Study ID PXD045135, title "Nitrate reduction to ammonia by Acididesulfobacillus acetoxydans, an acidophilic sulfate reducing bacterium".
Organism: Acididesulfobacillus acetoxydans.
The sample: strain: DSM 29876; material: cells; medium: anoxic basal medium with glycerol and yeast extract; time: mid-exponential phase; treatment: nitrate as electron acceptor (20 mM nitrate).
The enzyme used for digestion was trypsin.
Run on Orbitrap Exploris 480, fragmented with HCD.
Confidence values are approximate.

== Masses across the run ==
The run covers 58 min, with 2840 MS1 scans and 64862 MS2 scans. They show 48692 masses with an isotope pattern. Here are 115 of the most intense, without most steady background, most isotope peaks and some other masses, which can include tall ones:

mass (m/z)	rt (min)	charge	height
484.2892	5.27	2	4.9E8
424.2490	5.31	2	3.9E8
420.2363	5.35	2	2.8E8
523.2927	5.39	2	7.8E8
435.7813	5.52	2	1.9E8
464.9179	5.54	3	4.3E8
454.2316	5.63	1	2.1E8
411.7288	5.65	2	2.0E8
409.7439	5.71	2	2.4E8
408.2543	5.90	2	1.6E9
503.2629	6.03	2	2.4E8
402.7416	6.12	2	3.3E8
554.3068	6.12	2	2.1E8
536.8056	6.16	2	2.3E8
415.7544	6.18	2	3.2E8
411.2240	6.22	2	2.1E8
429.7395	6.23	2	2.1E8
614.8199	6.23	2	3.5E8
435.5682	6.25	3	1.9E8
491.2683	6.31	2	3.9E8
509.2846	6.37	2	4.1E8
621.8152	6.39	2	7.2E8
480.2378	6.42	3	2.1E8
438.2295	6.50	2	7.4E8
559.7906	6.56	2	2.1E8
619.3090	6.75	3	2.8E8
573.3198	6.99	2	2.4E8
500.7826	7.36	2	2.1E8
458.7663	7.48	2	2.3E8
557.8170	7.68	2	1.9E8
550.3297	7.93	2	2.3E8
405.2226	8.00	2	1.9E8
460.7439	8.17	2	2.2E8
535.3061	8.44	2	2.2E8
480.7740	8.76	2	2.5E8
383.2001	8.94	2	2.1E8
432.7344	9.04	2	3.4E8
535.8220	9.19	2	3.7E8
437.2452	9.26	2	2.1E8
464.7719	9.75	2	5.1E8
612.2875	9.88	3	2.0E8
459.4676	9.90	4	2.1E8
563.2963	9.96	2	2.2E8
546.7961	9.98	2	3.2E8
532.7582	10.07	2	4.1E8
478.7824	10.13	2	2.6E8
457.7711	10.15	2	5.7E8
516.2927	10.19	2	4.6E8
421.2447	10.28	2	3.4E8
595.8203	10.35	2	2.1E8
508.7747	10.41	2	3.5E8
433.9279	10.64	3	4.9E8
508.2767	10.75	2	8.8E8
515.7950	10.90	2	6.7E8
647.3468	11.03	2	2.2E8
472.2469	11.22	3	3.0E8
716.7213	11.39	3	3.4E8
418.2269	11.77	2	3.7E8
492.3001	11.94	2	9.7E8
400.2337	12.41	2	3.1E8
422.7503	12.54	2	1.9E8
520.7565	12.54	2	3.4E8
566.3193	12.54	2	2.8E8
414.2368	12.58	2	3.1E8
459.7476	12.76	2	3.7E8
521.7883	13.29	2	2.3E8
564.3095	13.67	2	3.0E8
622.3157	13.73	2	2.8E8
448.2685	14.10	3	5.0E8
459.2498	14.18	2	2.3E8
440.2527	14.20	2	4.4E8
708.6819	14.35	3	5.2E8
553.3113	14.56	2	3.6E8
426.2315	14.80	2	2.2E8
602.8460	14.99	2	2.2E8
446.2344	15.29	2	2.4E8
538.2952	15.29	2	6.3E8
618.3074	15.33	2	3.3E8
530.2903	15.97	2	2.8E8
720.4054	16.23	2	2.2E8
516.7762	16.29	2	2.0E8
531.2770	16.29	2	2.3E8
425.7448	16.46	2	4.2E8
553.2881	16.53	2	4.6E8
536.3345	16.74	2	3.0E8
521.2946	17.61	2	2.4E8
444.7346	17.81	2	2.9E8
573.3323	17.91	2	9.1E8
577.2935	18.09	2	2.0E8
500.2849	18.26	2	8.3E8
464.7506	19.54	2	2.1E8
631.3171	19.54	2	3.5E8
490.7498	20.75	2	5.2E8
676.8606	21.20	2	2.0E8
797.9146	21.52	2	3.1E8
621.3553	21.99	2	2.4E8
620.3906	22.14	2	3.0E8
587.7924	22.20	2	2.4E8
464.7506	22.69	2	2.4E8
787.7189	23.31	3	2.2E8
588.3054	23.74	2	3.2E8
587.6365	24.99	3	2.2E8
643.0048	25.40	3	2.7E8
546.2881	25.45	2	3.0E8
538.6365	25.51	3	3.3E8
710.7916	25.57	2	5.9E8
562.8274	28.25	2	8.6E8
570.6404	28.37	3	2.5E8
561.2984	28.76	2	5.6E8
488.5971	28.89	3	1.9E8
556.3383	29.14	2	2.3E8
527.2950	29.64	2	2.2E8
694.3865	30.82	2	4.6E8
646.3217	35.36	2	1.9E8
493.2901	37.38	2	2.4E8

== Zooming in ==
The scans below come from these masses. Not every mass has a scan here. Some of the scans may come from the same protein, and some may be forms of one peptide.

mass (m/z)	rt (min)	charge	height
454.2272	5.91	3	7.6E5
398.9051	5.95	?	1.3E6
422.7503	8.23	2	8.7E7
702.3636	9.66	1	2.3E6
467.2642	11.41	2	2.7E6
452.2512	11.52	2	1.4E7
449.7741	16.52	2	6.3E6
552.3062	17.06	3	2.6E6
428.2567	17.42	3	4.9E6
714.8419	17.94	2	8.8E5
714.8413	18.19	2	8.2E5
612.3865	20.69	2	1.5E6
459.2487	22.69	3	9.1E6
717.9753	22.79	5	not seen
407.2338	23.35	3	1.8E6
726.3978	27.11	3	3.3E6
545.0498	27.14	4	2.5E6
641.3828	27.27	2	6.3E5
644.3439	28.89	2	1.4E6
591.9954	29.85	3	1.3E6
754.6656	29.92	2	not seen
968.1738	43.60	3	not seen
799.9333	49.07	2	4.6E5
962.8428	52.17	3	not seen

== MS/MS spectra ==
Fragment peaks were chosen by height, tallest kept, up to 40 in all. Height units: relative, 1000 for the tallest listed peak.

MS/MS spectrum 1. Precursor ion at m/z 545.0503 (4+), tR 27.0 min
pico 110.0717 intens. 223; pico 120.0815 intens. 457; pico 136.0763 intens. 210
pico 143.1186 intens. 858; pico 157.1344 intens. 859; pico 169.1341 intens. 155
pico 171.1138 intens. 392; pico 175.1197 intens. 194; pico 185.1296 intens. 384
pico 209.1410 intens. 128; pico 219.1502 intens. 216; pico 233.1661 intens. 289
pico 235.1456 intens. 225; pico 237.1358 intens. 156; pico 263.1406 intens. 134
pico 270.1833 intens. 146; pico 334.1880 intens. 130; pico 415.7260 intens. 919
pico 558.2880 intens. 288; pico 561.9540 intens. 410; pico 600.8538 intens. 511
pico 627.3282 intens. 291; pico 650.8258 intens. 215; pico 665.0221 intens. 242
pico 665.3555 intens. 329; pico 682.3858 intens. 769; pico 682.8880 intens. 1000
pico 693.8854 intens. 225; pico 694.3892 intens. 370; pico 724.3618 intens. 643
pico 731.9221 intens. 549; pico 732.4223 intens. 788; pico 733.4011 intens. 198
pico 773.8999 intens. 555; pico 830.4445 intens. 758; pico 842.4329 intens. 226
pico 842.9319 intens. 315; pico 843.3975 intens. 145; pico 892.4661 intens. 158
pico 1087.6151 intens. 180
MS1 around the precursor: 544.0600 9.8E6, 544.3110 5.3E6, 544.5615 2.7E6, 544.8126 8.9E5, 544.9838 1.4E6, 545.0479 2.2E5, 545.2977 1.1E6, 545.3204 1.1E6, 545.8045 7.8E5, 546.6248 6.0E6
Fragment assignments:
175.1197,y1 +R
558.2880,y9^2
650.8258,y11^2 +GQ
724.3618,y12^2 +F
773.8999,y13^2 +V
842.4329,y14^2 +H
561.9540,y14^3
627.3282,y16^3 +PV
665.0221,y17^3 +L
185.1296,b2 +AI
157.1344,a2
334.1880,internal PVH
110.0717,imm. H
120.0815,imm. F
665.3555,y17^3 isotope
842.9319,y14^2 isotope
Peptide: AILPVHVFGQPVNMDEVRR (90%)

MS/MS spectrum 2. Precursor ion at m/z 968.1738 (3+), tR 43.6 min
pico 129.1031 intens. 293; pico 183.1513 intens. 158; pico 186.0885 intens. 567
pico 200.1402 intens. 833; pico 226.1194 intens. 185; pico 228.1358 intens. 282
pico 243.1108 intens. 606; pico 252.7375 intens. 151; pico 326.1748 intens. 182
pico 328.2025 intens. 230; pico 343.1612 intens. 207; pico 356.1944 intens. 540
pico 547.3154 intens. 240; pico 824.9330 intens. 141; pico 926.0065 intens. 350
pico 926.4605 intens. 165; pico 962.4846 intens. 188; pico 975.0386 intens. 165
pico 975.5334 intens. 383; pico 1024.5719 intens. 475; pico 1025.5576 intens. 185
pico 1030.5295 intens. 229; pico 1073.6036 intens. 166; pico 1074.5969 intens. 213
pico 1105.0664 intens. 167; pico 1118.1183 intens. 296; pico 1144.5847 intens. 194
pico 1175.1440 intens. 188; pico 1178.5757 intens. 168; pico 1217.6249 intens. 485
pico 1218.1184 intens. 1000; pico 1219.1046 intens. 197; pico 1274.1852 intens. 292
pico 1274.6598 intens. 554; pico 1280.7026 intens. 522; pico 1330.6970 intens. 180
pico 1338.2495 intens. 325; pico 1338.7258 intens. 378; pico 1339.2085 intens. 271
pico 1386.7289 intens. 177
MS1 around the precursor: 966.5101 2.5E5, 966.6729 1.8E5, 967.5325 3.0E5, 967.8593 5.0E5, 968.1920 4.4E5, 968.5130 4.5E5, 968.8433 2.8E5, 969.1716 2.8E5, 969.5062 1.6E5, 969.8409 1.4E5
Fragment assignments:
547.3154,y5
1073.6036,y10
1105.0664,y19^2
1217.6249,y21^2 +PQ
1274.1852,y22^2 +L
1330.6970,y23^2 +I
186.0885,b2 +NA
243.1108,b3 +G
356.1944,b4 +I
129.1031,y1-H2O
1386.7289,y12-H2O
328.2025,a4
962.4846,p-NH3^3
1218.1184,y21^2 isotope
Peptide: NAGILPQSVLDDFKW(+15.99)EVANELGLTEK (35%)

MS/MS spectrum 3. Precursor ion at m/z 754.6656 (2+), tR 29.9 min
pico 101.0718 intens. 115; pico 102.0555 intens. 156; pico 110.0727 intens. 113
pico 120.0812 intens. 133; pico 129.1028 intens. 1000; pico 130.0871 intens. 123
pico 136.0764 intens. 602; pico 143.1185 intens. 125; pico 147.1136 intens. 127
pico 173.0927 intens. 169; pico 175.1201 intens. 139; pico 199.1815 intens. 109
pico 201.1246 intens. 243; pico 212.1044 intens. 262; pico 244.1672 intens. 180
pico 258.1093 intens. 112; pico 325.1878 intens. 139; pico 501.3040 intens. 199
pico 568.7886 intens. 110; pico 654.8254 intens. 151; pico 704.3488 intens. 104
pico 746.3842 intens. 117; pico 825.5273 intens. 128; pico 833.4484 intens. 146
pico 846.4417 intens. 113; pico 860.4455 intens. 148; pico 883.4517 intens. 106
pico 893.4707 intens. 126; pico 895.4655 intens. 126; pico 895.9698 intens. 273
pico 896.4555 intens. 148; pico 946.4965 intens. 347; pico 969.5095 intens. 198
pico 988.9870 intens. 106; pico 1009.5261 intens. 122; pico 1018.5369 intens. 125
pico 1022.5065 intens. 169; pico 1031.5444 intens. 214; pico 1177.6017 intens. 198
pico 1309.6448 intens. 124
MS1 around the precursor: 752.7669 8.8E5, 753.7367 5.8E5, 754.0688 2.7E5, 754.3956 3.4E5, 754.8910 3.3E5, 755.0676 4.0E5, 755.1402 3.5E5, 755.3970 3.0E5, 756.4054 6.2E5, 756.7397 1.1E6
Fragment assignments: no assignments
Peptide: no reliable match

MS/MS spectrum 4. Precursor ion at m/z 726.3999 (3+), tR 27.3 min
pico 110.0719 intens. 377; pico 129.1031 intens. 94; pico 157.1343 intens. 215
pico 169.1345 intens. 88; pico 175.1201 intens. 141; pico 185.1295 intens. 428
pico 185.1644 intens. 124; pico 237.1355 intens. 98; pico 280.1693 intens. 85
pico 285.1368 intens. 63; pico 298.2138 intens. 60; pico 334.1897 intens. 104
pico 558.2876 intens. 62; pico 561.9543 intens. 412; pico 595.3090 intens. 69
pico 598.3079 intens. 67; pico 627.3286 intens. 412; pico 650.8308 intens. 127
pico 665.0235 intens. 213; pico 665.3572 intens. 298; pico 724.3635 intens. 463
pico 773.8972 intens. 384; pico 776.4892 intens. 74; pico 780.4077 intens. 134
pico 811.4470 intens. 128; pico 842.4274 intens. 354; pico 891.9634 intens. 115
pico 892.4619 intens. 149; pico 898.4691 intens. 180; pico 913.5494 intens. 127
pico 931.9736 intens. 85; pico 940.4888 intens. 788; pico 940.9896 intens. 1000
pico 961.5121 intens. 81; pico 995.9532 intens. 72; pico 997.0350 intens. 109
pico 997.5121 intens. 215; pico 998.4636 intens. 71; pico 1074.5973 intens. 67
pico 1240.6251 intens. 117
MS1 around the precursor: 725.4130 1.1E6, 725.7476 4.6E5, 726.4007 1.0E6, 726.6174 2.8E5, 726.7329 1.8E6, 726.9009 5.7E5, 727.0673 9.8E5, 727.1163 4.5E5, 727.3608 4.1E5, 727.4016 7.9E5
Same neutral mass as scan 1, at another charge and at about the same time. Shared peaks include that scan's y1, y9^2, y11^2, y12^2, y13^2, y14^2, y16^3 and y17^3.
Fragment assignments:
175.1201,y1 +R
280.1693,y4^2 +EVR
558.2876,y9^2
650.8308,y11^2 +GQ
724.3635,y12^2 +F
773.8972,y13^2 +V
842.4274,y14^2 +H
891.9634,y15^2 +V
940.4888,y16^2 +P
627.3286,y16^3
997.0350,y17^2 +L
665.0235,y17^3
185.1295,b2 +AI
298.2138,b3 +L
931.9736,y16-NH3^2
157.1343,a2
237.1355,internal VH
334.1897,internal PVH
110.0719,imm. H
665.3572,y17^3 isotope
892.4619,y15^2 isotope
940.9896,y16^2 isotope
Peptide: AILPVHVFGQPVNMDEVRR (99%)

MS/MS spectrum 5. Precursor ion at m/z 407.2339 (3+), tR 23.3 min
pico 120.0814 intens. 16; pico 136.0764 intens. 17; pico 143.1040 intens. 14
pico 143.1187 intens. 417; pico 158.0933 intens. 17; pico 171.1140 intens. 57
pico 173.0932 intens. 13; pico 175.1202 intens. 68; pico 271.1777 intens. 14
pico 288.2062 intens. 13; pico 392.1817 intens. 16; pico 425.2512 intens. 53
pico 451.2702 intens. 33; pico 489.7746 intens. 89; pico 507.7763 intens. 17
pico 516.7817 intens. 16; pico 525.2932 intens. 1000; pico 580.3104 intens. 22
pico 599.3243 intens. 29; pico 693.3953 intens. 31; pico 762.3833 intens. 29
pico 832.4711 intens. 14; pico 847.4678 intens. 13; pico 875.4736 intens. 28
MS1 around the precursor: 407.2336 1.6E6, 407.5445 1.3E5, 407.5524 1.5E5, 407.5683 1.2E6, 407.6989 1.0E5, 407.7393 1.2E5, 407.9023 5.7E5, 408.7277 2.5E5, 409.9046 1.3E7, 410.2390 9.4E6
Fragment assignments:
175.1202,y1 +R
288.2062,y2 +L
451.2702,y3 +Y
580.3104,y4 +E
693.3953,y5 +L
425.2512,y6^2 +R
489.7746,y7^2 +E
525.2932,y8^2 +A
171.1140,b2 +GI
158.0933,y1-NH3
271.1777,y2-NH3
832.4711,y6-NH3
516.7817,y8-NH3^2
143.1187,a2
136.0764,imm. Y
Peptide: GIAERLEYLR (99%)

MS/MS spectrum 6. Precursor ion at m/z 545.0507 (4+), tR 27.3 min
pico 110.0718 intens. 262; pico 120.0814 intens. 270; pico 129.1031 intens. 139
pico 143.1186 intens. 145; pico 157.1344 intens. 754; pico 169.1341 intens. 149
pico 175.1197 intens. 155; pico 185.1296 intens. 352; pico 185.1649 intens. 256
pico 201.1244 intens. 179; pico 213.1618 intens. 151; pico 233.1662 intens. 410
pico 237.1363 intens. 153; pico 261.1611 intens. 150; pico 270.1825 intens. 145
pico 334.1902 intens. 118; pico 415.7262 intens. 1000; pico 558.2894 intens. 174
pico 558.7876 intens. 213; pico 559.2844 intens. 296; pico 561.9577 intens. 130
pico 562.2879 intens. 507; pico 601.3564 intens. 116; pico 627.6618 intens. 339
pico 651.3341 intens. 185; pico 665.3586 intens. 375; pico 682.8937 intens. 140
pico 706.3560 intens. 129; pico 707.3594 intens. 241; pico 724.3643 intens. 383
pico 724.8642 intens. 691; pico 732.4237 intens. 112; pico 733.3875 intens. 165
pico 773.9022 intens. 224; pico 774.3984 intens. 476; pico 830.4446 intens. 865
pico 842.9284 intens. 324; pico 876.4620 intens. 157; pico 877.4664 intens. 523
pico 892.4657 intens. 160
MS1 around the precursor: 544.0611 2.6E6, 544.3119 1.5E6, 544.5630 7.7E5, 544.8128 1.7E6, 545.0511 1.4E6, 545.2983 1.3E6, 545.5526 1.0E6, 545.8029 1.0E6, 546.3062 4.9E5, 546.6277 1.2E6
Same precursor as scan 1 and at about the same time. The peaks in common include scan 1's b2, y1, y9^2, y12^2, y13^2 and y14^3.
Fragment assignments:
175.1197,y1 +R
558.2894,y9^2
724.3643,y12^2 +FGQ
773.9022,y13^2 +V
561.9577,y14^3 +H
185.1296,b2 +AI
157.1344,a2
334.1902,internal PVH
110.0718,imm. H
120.0814,imm. F
558.7876,y9^2 isotope
559.2844,y9^2 2nd isotope
Peptide: AILPVHVFGQPVNMDEVRR (90%)

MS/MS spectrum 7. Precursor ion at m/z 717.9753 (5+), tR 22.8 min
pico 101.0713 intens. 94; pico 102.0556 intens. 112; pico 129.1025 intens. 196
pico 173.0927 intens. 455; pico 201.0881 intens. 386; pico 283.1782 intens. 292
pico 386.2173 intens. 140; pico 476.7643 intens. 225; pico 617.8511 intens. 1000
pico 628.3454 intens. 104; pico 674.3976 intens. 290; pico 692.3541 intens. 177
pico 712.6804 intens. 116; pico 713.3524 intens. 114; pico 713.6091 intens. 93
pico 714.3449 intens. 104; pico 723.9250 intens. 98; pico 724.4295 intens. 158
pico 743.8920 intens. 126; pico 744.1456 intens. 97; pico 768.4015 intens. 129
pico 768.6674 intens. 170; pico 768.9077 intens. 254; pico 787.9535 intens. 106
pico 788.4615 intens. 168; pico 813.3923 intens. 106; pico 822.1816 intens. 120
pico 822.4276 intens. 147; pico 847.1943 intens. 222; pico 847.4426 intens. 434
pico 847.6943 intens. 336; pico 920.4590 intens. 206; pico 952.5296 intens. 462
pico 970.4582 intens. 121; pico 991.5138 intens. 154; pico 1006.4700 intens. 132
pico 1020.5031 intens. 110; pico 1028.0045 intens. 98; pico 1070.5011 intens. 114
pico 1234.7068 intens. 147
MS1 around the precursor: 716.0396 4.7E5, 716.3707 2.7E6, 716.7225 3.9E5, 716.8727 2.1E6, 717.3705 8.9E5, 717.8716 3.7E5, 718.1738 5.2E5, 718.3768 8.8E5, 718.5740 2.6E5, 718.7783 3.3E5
Fragment assignments:
386.2173,y4
628.3454,y6 +IE
952.5296,y9 +PQV
476.7643,y9^2
1234.7068,y12 +PGK
617.8511,y12^2
674.3976,y13^2 +L
723.9250,y14^2 +V
787.9535,y15^2 +Q
201.0881,b2 +AE
1006.4700,b18^2
1070.5011,b19^2 +Q
173.0927,a2
283.1782,internal PGK
101.0713,imm. Q
102.0556,imm. E
724.4295,y14^2 isotope
788.4615,y15^2 isotope
Peptide: AETDVVTISHHHFDHDAVQVLPGKPQVIEGPGR (90%)

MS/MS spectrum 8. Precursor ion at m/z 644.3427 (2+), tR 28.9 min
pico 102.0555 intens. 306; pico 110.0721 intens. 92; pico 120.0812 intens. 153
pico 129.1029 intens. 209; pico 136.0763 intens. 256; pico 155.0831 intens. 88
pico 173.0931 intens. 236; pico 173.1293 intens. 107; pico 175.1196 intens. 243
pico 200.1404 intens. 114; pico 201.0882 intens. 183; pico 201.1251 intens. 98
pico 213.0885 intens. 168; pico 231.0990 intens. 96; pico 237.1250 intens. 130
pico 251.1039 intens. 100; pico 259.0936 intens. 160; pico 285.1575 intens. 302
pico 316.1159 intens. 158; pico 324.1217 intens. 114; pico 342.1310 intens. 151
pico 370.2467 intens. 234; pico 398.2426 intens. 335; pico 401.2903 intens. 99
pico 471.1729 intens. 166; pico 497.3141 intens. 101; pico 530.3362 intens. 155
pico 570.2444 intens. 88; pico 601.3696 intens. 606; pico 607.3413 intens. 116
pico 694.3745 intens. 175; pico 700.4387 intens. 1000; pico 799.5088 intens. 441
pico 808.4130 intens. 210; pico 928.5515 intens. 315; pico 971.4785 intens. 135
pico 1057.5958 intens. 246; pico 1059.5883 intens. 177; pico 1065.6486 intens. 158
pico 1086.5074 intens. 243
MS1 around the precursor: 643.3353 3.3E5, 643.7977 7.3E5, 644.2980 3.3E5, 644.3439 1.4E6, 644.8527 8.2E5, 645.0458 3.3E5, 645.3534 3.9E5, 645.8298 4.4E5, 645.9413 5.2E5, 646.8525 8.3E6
Fragment assignments:
175.1196,y1 +R
401.2903,y3 +LI
530.3362,y4 +E
601.3696,y5 +A
700.4387,y6 +V
799.5088,y7 +V
928.5515,y8 +E
1057.5958,y9 +E
231.0990,b2 +ET
213.0885,b2-H2O
342.1310,b3-H2O
471.1729,b4-H2O
570.2444,b5-H2O
102.0555,a1
259.0936,internal EE
Peptide: ETEEVVAELIR (90%)
Another precursor seems to contribute: AEDYNSWVFR, 2+, precursor 643.80. Ions: b2 201.0882, b3 316.1159, y4 607.3413, y5 694.3745, y6 808.4130, y7 971.4785, y8 1086.5074

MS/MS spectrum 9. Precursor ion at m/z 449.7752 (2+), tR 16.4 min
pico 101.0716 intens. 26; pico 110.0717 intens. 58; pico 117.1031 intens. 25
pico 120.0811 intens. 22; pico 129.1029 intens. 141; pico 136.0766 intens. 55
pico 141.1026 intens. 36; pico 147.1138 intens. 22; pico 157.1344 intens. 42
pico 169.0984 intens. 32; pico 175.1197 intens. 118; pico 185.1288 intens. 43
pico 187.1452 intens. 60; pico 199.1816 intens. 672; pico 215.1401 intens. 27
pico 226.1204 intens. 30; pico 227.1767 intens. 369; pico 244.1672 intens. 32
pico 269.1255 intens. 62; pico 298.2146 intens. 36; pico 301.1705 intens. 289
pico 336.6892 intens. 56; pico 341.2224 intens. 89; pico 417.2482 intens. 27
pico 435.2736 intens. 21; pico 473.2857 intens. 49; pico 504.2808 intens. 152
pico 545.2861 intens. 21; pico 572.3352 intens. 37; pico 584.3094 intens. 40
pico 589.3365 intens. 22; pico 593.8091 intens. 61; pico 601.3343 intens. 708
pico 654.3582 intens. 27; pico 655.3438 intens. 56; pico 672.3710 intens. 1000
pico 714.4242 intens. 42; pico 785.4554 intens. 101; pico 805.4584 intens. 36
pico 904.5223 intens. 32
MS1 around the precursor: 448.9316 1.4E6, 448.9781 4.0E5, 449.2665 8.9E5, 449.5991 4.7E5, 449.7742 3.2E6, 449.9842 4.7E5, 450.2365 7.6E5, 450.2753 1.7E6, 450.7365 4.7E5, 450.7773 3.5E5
Fragment assignments:
175.1197,y1 +R
417.2482,y3 +IE
504.2808,y4 +S
601.3343,y5 +P
301.1705,y5^2
672.3710,y6 +A
336.6892,y6^2
785.4554,y7 +I
227.1767,b2 +LI
298.2146,b3 +A
584.3094,y5-NH3
654.3582,y6-H2O
655.3438,y6-NH3
199.1816,a2
141.1026,internal AP-CO
157.1344,internal IA-CO
169.0984,internal AP
185.1288,internal IA
Peptide: LIAPSIER (99%)

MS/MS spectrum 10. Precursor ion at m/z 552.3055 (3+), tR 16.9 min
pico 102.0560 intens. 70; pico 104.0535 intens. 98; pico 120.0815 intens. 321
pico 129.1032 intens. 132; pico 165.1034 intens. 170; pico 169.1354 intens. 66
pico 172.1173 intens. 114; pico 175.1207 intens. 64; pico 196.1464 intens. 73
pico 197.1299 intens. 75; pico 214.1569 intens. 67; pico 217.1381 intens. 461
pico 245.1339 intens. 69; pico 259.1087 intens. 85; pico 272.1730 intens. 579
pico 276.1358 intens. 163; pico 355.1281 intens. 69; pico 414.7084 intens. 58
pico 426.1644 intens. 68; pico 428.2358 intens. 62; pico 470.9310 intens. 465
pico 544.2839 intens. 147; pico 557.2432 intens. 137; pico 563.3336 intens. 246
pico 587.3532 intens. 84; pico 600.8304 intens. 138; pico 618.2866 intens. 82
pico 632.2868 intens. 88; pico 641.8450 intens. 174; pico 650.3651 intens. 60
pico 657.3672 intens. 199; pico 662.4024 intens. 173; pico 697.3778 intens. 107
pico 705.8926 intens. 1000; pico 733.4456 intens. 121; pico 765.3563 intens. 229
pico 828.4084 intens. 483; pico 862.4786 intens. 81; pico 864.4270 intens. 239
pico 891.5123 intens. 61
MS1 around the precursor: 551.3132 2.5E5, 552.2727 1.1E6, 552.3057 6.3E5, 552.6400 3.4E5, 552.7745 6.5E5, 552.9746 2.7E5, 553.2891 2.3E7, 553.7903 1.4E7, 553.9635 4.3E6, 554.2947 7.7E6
Fragment assignments:
600.8304,y10^2
657.3672,y11^2 +L
705.8926,y12^2 +P
470.9310,y12^3
245.1339,b2 +MI
129.1032,y1-H2O
697.3778,y12-NH3^2
217.1381,a2
650.3651,internal PLARPD
102.0560,imm. E
104.0535,imm. M
Peptide: MIPLARPDITDREK (60%)

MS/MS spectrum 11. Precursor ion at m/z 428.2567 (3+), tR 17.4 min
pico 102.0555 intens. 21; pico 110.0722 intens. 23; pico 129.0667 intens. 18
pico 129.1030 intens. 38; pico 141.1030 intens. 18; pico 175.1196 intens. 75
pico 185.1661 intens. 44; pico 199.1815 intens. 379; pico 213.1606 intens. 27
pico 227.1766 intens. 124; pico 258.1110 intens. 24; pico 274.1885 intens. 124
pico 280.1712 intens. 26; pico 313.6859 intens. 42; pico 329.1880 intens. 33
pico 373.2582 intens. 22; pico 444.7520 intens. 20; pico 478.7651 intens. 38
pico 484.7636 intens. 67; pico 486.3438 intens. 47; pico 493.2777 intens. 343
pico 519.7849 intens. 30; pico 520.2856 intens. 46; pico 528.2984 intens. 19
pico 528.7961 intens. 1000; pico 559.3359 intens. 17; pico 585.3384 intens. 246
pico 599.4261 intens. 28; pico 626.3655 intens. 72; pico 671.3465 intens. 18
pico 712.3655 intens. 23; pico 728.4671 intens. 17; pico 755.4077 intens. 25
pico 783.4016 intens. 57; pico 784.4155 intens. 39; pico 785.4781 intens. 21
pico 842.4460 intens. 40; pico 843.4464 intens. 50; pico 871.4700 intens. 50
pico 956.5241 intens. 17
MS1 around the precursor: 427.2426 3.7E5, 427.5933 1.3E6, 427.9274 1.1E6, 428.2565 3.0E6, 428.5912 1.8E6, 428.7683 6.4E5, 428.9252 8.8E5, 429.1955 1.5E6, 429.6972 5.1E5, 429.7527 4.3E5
Relative to scan 9, this peptide measures about 384.21 Da heavier. Shared peaks include scan 9's b2 and y1. Moved by the same mass, divided by the ion's charge: that scan's y5^2 to 493.2777 (y8^2 here), y6^2 to 528.7961 (y9^2 here).
Fragment assignments:
175.1196,y1 +R
274.1885,y2 +V
559.3359,y4 +RE
280.1712,y4^2
444.7520,y7^2 +SIE
493.2777,y8^2 +P
329.1880,y8^3
528.7961,y9^2 +A
585.3384,y10^2 +I
227.1766,b2 +LI
671.3465,y5-NH3
871.4700,y7-NH3
484.7636,y8-NH3^2
520.2856,y9-NH3^2
199.1815,a2
712.3655,internal PSIERE
102.0555,imm. E
Peptide: LIAPSIEREVR (99%)

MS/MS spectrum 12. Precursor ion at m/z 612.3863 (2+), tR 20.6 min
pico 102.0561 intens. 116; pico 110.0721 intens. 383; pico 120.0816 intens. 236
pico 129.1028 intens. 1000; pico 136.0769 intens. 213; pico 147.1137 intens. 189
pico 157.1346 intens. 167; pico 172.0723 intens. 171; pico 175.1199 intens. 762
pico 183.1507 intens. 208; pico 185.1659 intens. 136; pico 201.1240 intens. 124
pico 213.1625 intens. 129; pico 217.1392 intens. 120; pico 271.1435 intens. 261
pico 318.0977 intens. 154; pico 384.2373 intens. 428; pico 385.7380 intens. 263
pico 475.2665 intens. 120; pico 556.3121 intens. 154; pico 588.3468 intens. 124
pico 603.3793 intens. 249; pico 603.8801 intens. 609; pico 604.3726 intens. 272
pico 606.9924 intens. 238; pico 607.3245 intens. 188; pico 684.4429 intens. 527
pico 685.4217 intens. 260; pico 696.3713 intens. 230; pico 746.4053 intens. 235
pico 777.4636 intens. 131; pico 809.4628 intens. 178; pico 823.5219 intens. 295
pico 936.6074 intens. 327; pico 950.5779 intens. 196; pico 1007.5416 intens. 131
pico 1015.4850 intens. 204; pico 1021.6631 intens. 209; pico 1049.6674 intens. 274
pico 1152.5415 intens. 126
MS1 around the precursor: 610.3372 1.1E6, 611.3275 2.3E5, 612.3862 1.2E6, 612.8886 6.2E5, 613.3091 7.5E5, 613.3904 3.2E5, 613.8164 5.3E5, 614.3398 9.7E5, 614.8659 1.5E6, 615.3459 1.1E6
Fragment assignments:
175.1199,y1 +R
684.4429,y6
172.0723,b2 +NG
271.1435,b3 +V
950.5779,b9
1049.6674,b10 +V
823.5219,y7-NH3
936.6074,y8-NH3
1021.6631,a10
603.3793,p-H2O^2
603.8801,p-NH3^2
Peptide: NGVIRPLLSVR (98%)

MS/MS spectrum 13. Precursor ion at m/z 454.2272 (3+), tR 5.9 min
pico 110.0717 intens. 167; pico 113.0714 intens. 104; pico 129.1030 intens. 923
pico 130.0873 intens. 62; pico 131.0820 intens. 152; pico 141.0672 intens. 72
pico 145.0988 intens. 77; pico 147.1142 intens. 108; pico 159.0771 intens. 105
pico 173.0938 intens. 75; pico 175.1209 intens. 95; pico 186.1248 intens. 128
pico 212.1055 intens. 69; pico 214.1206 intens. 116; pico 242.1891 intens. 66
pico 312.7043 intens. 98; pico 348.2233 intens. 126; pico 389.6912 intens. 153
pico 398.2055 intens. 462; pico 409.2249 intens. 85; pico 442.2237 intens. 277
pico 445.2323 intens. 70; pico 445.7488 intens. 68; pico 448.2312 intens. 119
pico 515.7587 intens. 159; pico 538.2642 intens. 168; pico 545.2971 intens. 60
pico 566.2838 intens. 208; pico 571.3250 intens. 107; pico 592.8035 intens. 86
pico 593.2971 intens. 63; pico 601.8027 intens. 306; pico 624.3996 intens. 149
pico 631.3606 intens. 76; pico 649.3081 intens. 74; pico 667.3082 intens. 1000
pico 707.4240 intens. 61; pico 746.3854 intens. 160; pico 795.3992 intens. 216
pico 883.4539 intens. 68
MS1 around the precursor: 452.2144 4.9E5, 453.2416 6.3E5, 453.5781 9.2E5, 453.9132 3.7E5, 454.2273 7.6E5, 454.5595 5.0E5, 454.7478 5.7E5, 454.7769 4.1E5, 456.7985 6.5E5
Fragment assignments:
147.1142,y1 +K
631.3606,y6
746.3854,y7 +D
883.4539,y8 +H
442.2237,y8^2
515.7587,y9^2 +F
566.2838,y10^2 +T
601.8027,y11^2 +A
159.0771,b2 +GT
129.1030,y1-H2O
130.0873,y1-NH3
592.8035,y11-H2O^2
593.2971,y11-NH3^2
141.0672,b2-H2O
212.1055,b3-H2O
131.0820,a2
448.2312,p-H2O^3
110.0717,imm. H
Peptide: GTATFHDAERGAK (99%)

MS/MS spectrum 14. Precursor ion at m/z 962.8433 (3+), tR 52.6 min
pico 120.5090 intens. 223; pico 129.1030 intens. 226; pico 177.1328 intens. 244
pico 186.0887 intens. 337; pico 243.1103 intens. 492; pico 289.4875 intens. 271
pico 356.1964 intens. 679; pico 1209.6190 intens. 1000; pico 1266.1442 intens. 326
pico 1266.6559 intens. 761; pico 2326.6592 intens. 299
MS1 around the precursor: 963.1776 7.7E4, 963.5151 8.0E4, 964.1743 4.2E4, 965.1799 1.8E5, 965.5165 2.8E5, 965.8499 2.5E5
Fragment assignments:
1209.6190,y21^2
186.0887,b2 +NA
243.1103,b3 +G
356.1964,b4 +I
129.1030,y1-H2O
Peptide: NAGILPQSVLDDFKWEVANELGLTEK (60%)

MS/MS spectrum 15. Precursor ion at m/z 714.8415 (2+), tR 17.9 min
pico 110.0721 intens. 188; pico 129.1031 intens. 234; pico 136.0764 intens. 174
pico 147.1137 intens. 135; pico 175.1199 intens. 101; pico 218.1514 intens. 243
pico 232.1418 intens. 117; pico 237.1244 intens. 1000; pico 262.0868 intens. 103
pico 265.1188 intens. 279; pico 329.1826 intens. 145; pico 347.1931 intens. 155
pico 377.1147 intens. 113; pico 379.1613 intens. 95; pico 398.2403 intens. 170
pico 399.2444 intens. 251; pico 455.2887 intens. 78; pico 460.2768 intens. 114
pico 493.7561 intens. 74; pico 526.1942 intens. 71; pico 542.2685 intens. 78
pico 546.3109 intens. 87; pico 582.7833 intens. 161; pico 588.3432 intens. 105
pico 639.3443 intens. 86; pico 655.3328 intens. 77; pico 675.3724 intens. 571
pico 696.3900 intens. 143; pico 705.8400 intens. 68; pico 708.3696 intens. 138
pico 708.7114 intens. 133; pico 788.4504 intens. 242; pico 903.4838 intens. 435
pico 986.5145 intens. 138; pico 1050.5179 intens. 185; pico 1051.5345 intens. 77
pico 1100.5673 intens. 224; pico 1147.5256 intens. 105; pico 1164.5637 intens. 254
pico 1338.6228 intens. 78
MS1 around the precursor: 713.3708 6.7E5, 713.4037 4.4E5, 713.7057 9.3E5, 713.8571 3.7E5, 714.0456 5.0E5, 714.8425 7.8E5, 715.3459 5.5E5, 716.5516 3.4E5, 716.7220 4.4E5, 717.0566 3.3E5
Fragment assignments:
147.1137,y1 +K
218.1514,y2 +A
347.1931,y3 +E
460.2768,y4 +I
588.3432,y5 +Q
675.3724,y6 +S
788.4504,y7 +I
903.4838,y8 +D
1050.5179,y9 +M(+15.99)
1164.5637,y10 +N
582.7833,y10^2
265.1188,b2 +TY
379.1613,b3 +N
526.1942,b4 +M(+15.99)
129.1031,y1-H2O
329.1826,y3-H2O
986.5145,y9-CH4SO
1100.5673,y10-CH4SO
1147.5256,y10-NH3
237.1244,a2
705.8400,p-H2O^2
262.0868,internal NM(+15.99)
377.1147,internal NM(+15.99)D
136.0764,imm. Y
Peptide: TYNM(+15.99)DISQIEAK (99%)

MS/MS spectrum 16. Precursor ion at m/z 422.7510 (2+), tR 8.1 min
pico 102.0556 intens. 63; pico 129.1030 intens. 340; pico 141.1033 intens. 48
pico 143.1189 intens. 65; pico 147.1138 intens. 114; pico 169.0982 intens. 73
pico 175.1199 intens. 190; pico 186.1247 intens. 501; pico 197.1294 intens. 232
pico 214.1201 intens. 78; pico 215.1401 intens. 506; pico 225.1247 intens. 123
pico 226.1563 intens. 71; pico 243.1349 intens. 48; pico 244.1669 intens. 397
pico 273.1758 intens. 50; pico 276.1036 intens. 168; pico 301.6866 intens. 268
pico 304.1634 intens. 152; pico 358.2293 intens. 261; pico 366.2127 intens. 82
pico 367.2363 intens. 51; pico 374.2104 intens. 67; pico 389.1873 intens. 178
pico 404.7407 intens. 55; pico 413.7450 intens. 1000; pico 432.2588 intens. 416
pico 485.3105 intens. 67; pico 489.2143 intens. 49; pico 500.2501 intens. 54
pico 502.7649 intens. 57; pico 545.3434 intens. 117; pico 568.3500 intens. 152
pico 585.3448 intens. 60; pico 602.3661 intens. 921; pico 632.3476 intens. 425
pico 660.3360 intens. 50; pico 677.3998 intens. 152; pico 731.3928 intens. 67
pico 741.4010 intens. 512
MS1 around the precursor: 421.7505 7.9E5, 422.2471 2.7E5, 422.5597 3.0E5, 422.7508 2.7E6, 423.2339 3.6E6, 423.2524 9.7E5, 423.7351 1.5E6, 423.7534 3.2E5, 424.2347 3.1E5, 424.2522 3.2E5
Fragment assignments:
175.1199,y1 +R
304.1634,y2 +E
432.2588,y3 +K
545.3434,y4 +L
273.1758,y4^2
602.3661,y5 +G
301.6866,y5^2
358.2293,y6^2 +L
243.1349,b2 +EL
585.3448,y5-NH3
225.1247,b2-H2O
102.0556,a1
215.1401,a2
413.7450,p-H2O^2
Peptide: ELGLKER (99%)

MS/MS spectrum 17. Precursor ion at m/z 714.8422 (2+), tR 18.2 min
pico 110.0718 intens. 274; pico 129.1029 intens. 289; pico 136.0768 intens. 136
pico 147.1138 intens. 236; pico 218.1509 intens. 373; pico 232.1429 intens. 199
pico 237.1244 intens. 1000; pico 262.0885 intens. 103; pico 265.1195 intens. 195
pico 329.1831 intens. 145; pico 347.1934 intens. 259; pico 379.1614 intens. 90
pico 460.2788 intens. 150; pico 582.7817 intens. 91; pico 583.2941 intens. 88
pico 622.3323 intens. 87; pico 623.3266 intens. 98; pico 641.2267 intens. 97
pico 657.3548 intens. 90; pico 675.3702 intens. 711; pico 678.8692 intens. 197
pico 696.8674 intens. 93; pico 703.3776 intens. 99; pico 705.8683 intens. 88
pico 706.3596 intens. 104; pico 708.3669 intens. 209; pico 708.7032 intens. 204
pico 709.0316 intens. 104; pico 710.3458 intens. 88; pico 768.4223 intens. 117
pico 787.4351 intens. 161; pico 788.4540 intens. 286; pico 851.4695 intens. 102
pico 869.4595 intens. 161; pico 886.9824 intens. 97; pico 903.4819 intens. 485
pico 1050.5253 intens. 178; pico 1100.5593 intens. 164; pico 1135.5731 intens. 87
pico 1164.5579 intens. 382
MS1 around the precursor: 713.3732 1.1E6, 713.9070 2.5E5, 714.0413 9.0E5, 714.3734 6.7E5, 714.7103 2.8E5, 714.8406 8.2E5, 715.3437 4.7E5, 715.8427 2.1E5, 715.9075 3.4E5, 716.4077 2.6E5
Same precursor as scan 15 and at about the same time. Recurring here: that scan's y3, y4, y6, y7, y8, y9, y10 and y10^2.
Fragment assignments:
147.1138,y1 +K
218.1509,y2 +A
347.1934,y3 +E
460.2788,y4 +I
675.3702,y6 +SQ
788.4540,y7 +I
903.4819,y8 +D
1050.5253,y9 +M(+15.99)
1164.5579,y10 +N
582.7817,y10^2
265.1195,b2 +TY
379.1614,b3 +N
641.2267,b5 +M(+15.99)D
129.1029,y1-H2O
329.1831,y3-H2O
657.3548,y6-H2O
1100.5593,y10-CH4SO
237.1244,a2
262.0885,internal NM(+15.99)
136.0768,imm. Y
Peptide: TYNM(+15.99)DISQIEAK (99%)

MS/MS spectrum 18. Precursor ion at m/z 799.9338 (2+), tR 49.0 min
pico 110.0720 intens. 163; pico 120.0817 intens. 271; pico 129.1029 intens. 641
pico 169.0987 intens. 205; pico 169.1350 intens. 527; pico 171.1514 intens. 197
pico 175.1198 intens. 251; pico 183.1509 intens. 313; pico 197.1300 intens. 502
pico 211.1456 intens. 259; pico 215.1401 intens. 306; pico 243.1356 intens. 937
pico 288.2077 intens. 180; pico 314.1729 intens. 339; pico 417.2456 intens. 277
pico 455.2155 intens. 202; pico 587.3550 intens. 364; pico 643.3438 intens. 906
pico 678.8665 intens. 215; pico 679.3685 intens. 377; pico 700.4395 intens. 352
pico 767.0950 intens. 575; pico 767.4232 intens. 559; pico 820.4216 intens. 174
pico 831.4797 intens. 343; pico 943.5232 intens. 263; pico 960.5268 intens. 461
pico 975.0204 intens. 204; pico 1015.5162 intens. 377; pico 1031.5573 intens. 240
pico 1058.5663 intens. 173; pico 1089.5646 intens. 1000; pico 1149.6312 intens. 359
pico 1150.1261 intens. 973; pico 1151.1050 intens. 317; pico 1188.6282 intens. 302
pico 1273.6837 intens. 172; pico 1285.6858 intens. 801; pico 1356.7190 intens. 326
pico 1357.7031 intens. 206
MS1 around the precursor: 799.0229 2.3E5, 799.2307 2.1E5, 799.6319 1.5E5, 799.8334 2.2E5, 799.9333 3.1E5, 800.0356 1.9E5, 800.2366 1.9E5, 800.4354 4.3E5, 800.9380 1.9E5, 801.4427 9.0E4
Fragment assignments:
175.1198,y1 +R
417.2456,y3 +LE
587.3550,y5 +AV
700.4395,y6 +L
831.4797,y7 +M
960.5268,y8 +E
1089.5646,y9 +E
1188.6282,y10 +V
1285.6858,y11 +P
643.3438,y11^2
1356.7190,y12 +A
678.8665,y12^2
243.1356,b2 +IE
314.1729,b3 +A
215.1401,a2
169.0987,internal AP
169.1350,internal PV-CO
197.1300,internal PV
455.2155,internal PVEE
Peptide: IEAPVEEMLAVLER (99%)

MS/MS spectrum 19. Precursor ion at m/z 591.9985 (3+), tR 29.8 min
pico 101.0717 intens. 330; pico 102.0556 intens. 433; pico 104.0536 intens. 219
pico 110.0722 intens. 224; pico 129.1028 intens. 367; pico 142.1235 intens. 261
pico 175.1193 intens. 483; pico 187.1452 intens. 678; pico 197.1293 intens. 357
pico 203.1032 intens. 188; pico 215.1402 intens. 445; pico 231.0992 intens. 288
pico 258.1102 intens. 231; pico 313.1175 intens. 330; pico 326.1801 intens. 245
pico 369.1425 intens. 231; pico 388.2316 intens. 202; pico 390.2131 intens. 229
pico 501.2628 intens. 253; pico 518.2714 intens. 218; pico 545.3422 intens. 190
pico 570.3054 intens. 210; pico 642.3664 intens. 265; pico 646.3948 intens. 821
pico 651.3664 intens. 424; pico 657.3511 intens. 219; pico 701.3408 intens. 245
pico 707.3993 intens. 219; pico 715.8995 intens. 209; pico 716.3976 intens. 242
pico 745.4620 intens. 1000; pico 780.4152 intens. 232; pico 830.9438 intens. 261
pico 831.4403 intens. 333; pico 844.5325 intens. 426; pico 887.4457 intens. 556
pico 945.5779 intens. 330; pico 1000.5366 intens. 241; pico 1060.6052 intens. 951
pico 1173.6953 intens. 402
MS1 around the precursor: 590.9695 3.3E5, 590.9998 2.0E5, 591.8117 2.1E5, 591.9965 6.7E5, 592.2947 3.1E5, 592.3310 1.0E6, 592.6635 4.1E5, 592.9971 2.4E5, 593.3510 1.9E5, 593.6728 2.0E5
Fragment assignments:
175.1193,y1 +R
545.3422,y4 +EIK
646.3948,y5 +T
745.4620,y6 +V
844.5325,y7 +V
945.5779,y8 +T
1060.6052,y9 +D
1173.6953,y10 +I
715.8995,y12^2 +EQ
780.4152,y13^2 +E
830.9438,y14^2 +T
215.1402,b2 +IT
642.3664,y11-H2O^2
197.1293,b2-H2O
187.1452,a2
203.1032,internal TE-CO
231.0992,internal TE
258.1102,internal EQ
101.0717,imm. Q
102.0556,imm. E
716.3976,y12^2 isotope
831.4403,y14^2 isotope
Peptide: ITEEQIDTVVTEIKR (99%)

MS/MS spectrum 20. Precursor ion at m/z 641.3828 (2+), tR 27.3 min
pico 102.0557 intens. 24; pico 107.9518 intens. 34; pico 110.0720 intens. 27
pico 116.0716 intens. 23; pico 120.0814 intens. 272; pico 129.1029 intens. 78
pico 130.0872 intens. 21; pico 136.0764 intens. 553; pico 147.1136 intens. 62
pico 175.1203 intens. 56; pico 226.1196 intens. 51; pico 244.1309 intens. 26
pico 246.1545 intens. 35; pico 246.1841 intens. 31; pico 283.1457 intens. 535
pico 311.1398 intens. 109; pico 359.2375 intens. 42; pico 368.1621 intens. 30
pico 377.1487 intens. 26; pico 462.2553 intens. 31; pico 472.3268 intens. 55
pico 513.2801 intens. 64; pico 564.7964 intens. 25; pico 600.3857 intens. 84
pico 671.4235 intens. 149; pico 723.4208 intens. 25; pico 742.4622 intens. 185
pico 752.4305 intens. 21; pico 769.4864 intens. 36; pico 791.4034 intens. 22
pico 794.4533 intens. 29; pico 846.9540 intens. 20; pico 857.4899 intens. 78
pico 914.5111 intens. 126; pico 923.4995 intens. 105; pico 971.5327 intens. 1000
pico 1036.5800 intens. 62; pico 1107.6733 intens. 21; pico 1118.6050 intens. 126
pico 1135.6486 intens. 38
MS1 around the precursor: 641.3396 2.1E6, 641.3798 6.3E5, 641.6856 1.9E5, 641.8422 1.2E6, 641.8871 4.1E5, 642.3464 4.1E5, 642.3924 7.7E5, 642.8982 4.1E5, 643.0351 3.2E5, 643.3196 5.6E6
Fragment assignments:
147.1136,y1 +K
246.1841,y2 +V
769.4864,y7
513.2801,b4
723.4208,b6 +PL
794.4533,b7 +A
923.4995,b8 +E
462.2553,b8^2
1036.5800,b9 +L
1135.6486,b10 +V
129.1029,y1-H2O
130.0872,y1-NH3
1118.6050,b10-NH3
102.0557,imm. E
Peptide: RLQDPLAELVK (90%)

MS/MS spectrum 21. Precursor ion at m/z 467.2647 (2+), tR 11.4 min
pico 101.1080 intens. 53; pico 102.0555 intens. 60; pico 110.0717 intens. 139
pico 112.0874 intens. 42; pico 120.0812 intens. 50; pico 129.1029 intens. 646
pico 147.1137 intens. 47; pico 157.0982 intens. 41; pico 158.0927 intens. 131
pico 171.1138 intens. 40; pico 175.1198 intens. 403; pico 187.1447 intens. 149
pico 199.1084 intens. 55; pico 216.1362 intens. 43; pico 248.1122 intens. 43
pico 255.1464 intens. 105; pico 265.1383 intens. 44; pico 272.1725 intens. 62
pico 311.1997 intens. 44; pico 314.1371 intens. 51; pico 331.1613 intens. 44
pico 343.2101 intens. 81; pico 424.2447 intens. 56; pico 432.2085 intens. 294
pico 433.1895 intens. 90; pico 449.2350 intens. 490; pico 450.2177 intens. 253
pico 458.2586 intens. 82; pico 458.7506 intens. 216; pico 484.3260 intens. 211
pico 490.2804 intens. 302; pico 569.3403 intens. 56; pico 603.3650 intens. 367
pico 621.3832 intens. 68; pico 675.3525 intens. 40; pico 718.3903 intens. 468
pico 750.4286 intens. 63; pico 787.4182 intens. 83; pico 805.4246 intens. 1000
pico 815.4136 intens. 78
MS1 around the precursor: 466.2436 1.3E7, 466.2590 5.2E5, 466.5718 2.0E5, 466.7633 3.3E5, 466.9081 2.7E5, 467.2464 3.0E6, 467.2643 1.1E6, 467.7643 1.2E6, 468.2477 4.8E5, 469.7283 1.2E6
Fragment assignments:
175.1198,y1 +R
272.1725,y2 +P
343.2101,y3 +A
490.2804,y4 +F
603.3650,y5 +L
718.3903,y6 +D
805.4246,y7 +S
216.1362,b2 +KS
331.1613,b3 +D
158.0927,y1-NH3
255.1464,y2-NH3
787.4182,y7-H2O
199.1084,b2-NH3
314.1371,b3-NH3
101.1080,a1
458.2586,p-H2O^2
458.7506,p-NH3^2
112.0874,imm. R-NH3
120.0812,imm. F
Peptide: KSDLFAPR (99%)

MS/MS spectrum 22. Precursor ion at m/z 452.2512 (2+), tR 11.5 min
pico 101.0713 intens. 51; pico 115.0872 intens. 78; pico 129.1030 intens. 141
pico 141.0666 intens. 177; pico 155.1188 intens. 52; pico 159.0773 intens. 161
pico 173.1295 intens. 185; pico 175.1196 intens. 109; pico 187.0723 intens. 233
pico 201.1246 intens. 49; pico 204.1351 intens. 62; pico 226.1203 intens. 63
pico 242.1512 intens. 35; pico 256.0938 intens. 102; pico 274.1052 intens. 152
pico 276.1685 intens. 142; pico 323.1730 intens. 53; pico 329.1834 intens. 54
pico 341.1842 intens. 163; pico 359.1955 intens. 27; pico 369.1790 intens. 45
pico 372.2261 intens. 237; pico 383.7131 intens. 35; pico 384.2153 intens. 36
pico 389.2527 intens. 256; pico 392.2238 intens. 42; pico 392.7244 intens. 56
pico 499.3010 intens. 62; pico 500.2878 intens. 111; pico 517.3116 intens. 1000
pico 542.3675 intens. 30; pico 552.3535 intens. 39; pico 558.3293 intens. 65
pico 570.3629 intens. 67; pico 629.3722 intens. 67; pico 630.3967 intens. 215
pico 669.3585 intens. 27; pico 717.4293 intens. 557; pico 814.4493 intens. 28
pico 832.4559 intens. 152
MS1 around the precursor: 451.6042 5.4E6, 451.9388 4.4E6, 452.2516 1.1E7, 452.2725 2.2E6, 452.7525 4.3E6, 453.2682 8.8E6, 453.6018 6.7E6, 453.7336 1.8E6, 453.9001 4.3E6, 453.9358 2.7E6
Fragment assignments:
175.1196,y1 +R
276.1685,y2 +T
389.2527,y3 +I
517.3116,y4 +Q
630.3967,y5 +I
717.4293,y6 +S
832.4559,y7 +D
187.0723,b2 +AD
274.1052,b3 +S
372.2261,y3-NH3
499.3010,y4-H2O
500.2878,y4-NH3
814.4493,y7-H2O
256.0938,b3-H2O
369.1790,b4-H2O
159.0773,a2
173.1295,internal SI-CO
201.1246,internal SI
242.1512,internal IQ
329.1834,internal SIQ
101.0713,imm. Q
Peptide: ADSIQITR (99%)

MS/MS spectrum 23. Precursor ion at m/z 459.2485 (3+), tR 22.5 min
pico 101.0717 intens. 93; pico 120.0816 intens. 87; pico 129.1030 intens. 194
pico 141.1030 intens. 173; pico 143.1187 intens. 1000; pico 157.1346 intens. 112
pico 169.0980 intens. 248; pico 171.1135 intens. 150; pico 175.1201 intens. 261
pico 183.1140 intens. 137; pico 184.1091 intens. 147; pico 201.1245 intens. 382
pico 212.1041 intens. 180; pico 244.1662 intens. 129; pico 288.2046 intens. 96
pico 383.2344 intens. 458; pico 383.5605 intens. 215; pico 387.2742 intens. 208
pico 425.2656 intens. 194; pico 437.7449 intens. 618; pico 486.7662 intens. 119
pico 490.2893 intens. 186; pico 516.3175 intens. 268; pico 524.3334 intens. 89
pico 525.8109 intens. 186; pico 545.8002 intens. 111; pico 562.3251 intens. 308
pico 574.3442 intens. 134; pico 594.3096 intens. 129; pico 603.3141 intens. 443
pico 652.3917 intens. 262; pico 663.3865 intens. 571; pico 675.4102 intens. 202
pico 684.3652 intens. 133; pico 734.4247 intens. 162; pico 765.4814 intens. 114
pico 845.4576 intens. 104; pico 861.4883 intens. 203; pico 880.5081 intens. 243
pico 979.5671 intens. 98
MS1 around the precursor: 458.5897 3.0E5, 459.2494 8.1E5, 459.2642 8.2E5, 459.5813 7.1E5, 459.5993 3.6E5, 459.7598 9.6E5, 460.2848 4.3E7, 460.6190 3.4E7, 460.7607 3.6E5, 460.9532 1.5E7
Fragment assignments:
175.1201,y1 +R
288.2046,y2 +I
425.2656,y3 +H
562.3251,y4 +H
675.4102,y5 +L
861.4883,y6 +W
545.8002,y8^2 +TQ
603.3141,y9^2 +D
171.1135,b2 +GI
486.7662,y7-NH3^2
594.3096,y9-H2O^2
143.1187,a2
101.0717,imm. Q
Peptide: GIDTQWLHHIR (99%)
Another precursor seems to contribute: EVPAVDLGAHVIR, 3+, precursor 459.26. Ions: y3 387.2742, y4 524.3334, y6 652.3917, y7 765.4814, y8 880.5081, y9 979.5671

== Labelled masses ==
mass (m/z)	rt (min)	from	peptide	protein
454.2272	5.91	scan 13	GTATFHDAERGAK	Beta-lactamase superfamily domain protein (A0A8S0XBM9)
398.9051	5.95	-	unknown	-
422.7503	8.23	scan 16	ELGLKER	Protein tex (A0A8S0WX42)
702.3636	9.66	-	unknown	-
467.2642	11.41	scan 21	KSDLFAPR	tilS
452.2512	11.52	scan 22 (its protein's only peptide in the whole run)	ADSIQITR	DUF1540 domain-containing protein (A0A8S0W8M6) (rests on one peptide)
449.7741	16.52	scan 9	LIAPSIER	Protein tex (A0A8S0WX42)
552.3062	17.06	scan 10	MIPLARPDITDREK (uncertain)	DegT/DnrJ/EryC1/StrS aminotransferase family (A0A8S0W5I1), if the peptide is right
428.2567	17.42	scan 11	LIAPSIEREVR	Protein tex (A0A8S0WX42)
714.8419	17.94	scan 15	TYNM(+15.99)DISQIEAK	DegT/DnrJ/EryC1/StrS aminotransferase family (A0A8S0W5I1)
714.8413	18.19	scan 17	TYNM(+15.99)DISQIEAK	DegT/DnrJ/EryC1/StrS aminotransferase family (A0A8S0W5I1)
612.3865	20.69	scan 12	NGVIRPLLSVR	tilS
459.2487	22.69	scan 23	GIDTQWLHHIR	DegT/DnrJ/EryC1/StrS aminotransferase family (A0A8S0W5I1)
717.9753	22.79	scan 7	AETDVVTISHHHFDHDAVQVLPGKPQVIEGPGR	Beta-lactamase superfamily domain protein (A0A8S0XBM9)
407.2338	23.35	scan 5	GIAERLEYLR	Protein tex (A0A8S0WX42)
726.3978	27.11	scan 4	AILPVHVFGQPVNMDEVRR	DegT/DnrJ/EryC1/StrS aminotransferase family (A0A8S0W5I1)
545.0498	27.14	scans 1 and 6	AILPVHVFGQPVNMDEVRR	DegT/DnrJ/EryC1/StrS aminotransferase family (A0A8S0W5I1)
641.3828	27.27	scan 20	RLQDPLAELVK	Protein tex (A0A8S0WX42)
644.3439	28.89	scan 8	ETEEVVAELIR	Protein tex (A0A8S0WX42)
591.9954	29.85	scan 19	ITEEQIDTVVTEIKR	DegT/DnrJ/EryC1/StrS aminotransferase family (A0A8S0W5I1)
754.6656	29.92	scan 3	unknown	-
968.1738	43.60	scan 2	NAGILPQSVLDDFKW(+15.99)EVANELGLTEK (only a guess)	Small acid-soluble spore protein, alpha/beta-type, conserved site (A0A8S0Y2W3), if the peptide is right
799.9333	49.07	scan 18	IEAPVEEMLAVLER	Protein tex (A0A8S0WX42)
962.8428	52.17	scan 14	NAGILPQSVLDDFKWEVANELGLTEK (uncertain)	Small acid-soluble spore protein, alpha/beta-type, conserved site (A0A8S0Y2W3), if the peptide is right

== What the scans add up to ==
- Scans 1, 4, 6, 15, 17, 19 and 23: 4 peptides of DegT/DnrJ/EryC1/StrS aminotransferase family (DEACI_2080, A0A8S0W5I1). These scans cover residues 103-114, 121-139, 210-220 and 349-363 of its 385 residues. Scan 10 may belong here too.
- Scans 5, 8, 9, 11, 16, 18 and 20: 7 peptides of Protein tex (DEACI_0626, A0A8S0WX42). These scans cover residues 35-41, 77-86, 260-273, 296-306, 405-415 and 460-470 of its 738 residues.
- Scans 7 and 13: 2 peptides of Beta-lactamase superfamily domain protein (DEACI_2093, A0A8S0XBM9). These scans cover residues 37-69 and 79-91 of its 215 residues.
- Scans 12 and 21: 2 peptides of tRNA(Ile)-lysidine synthase (tilS, A0A8S0W1U3). These scans cover residues 158-168 and 466-473 of its 494 residues.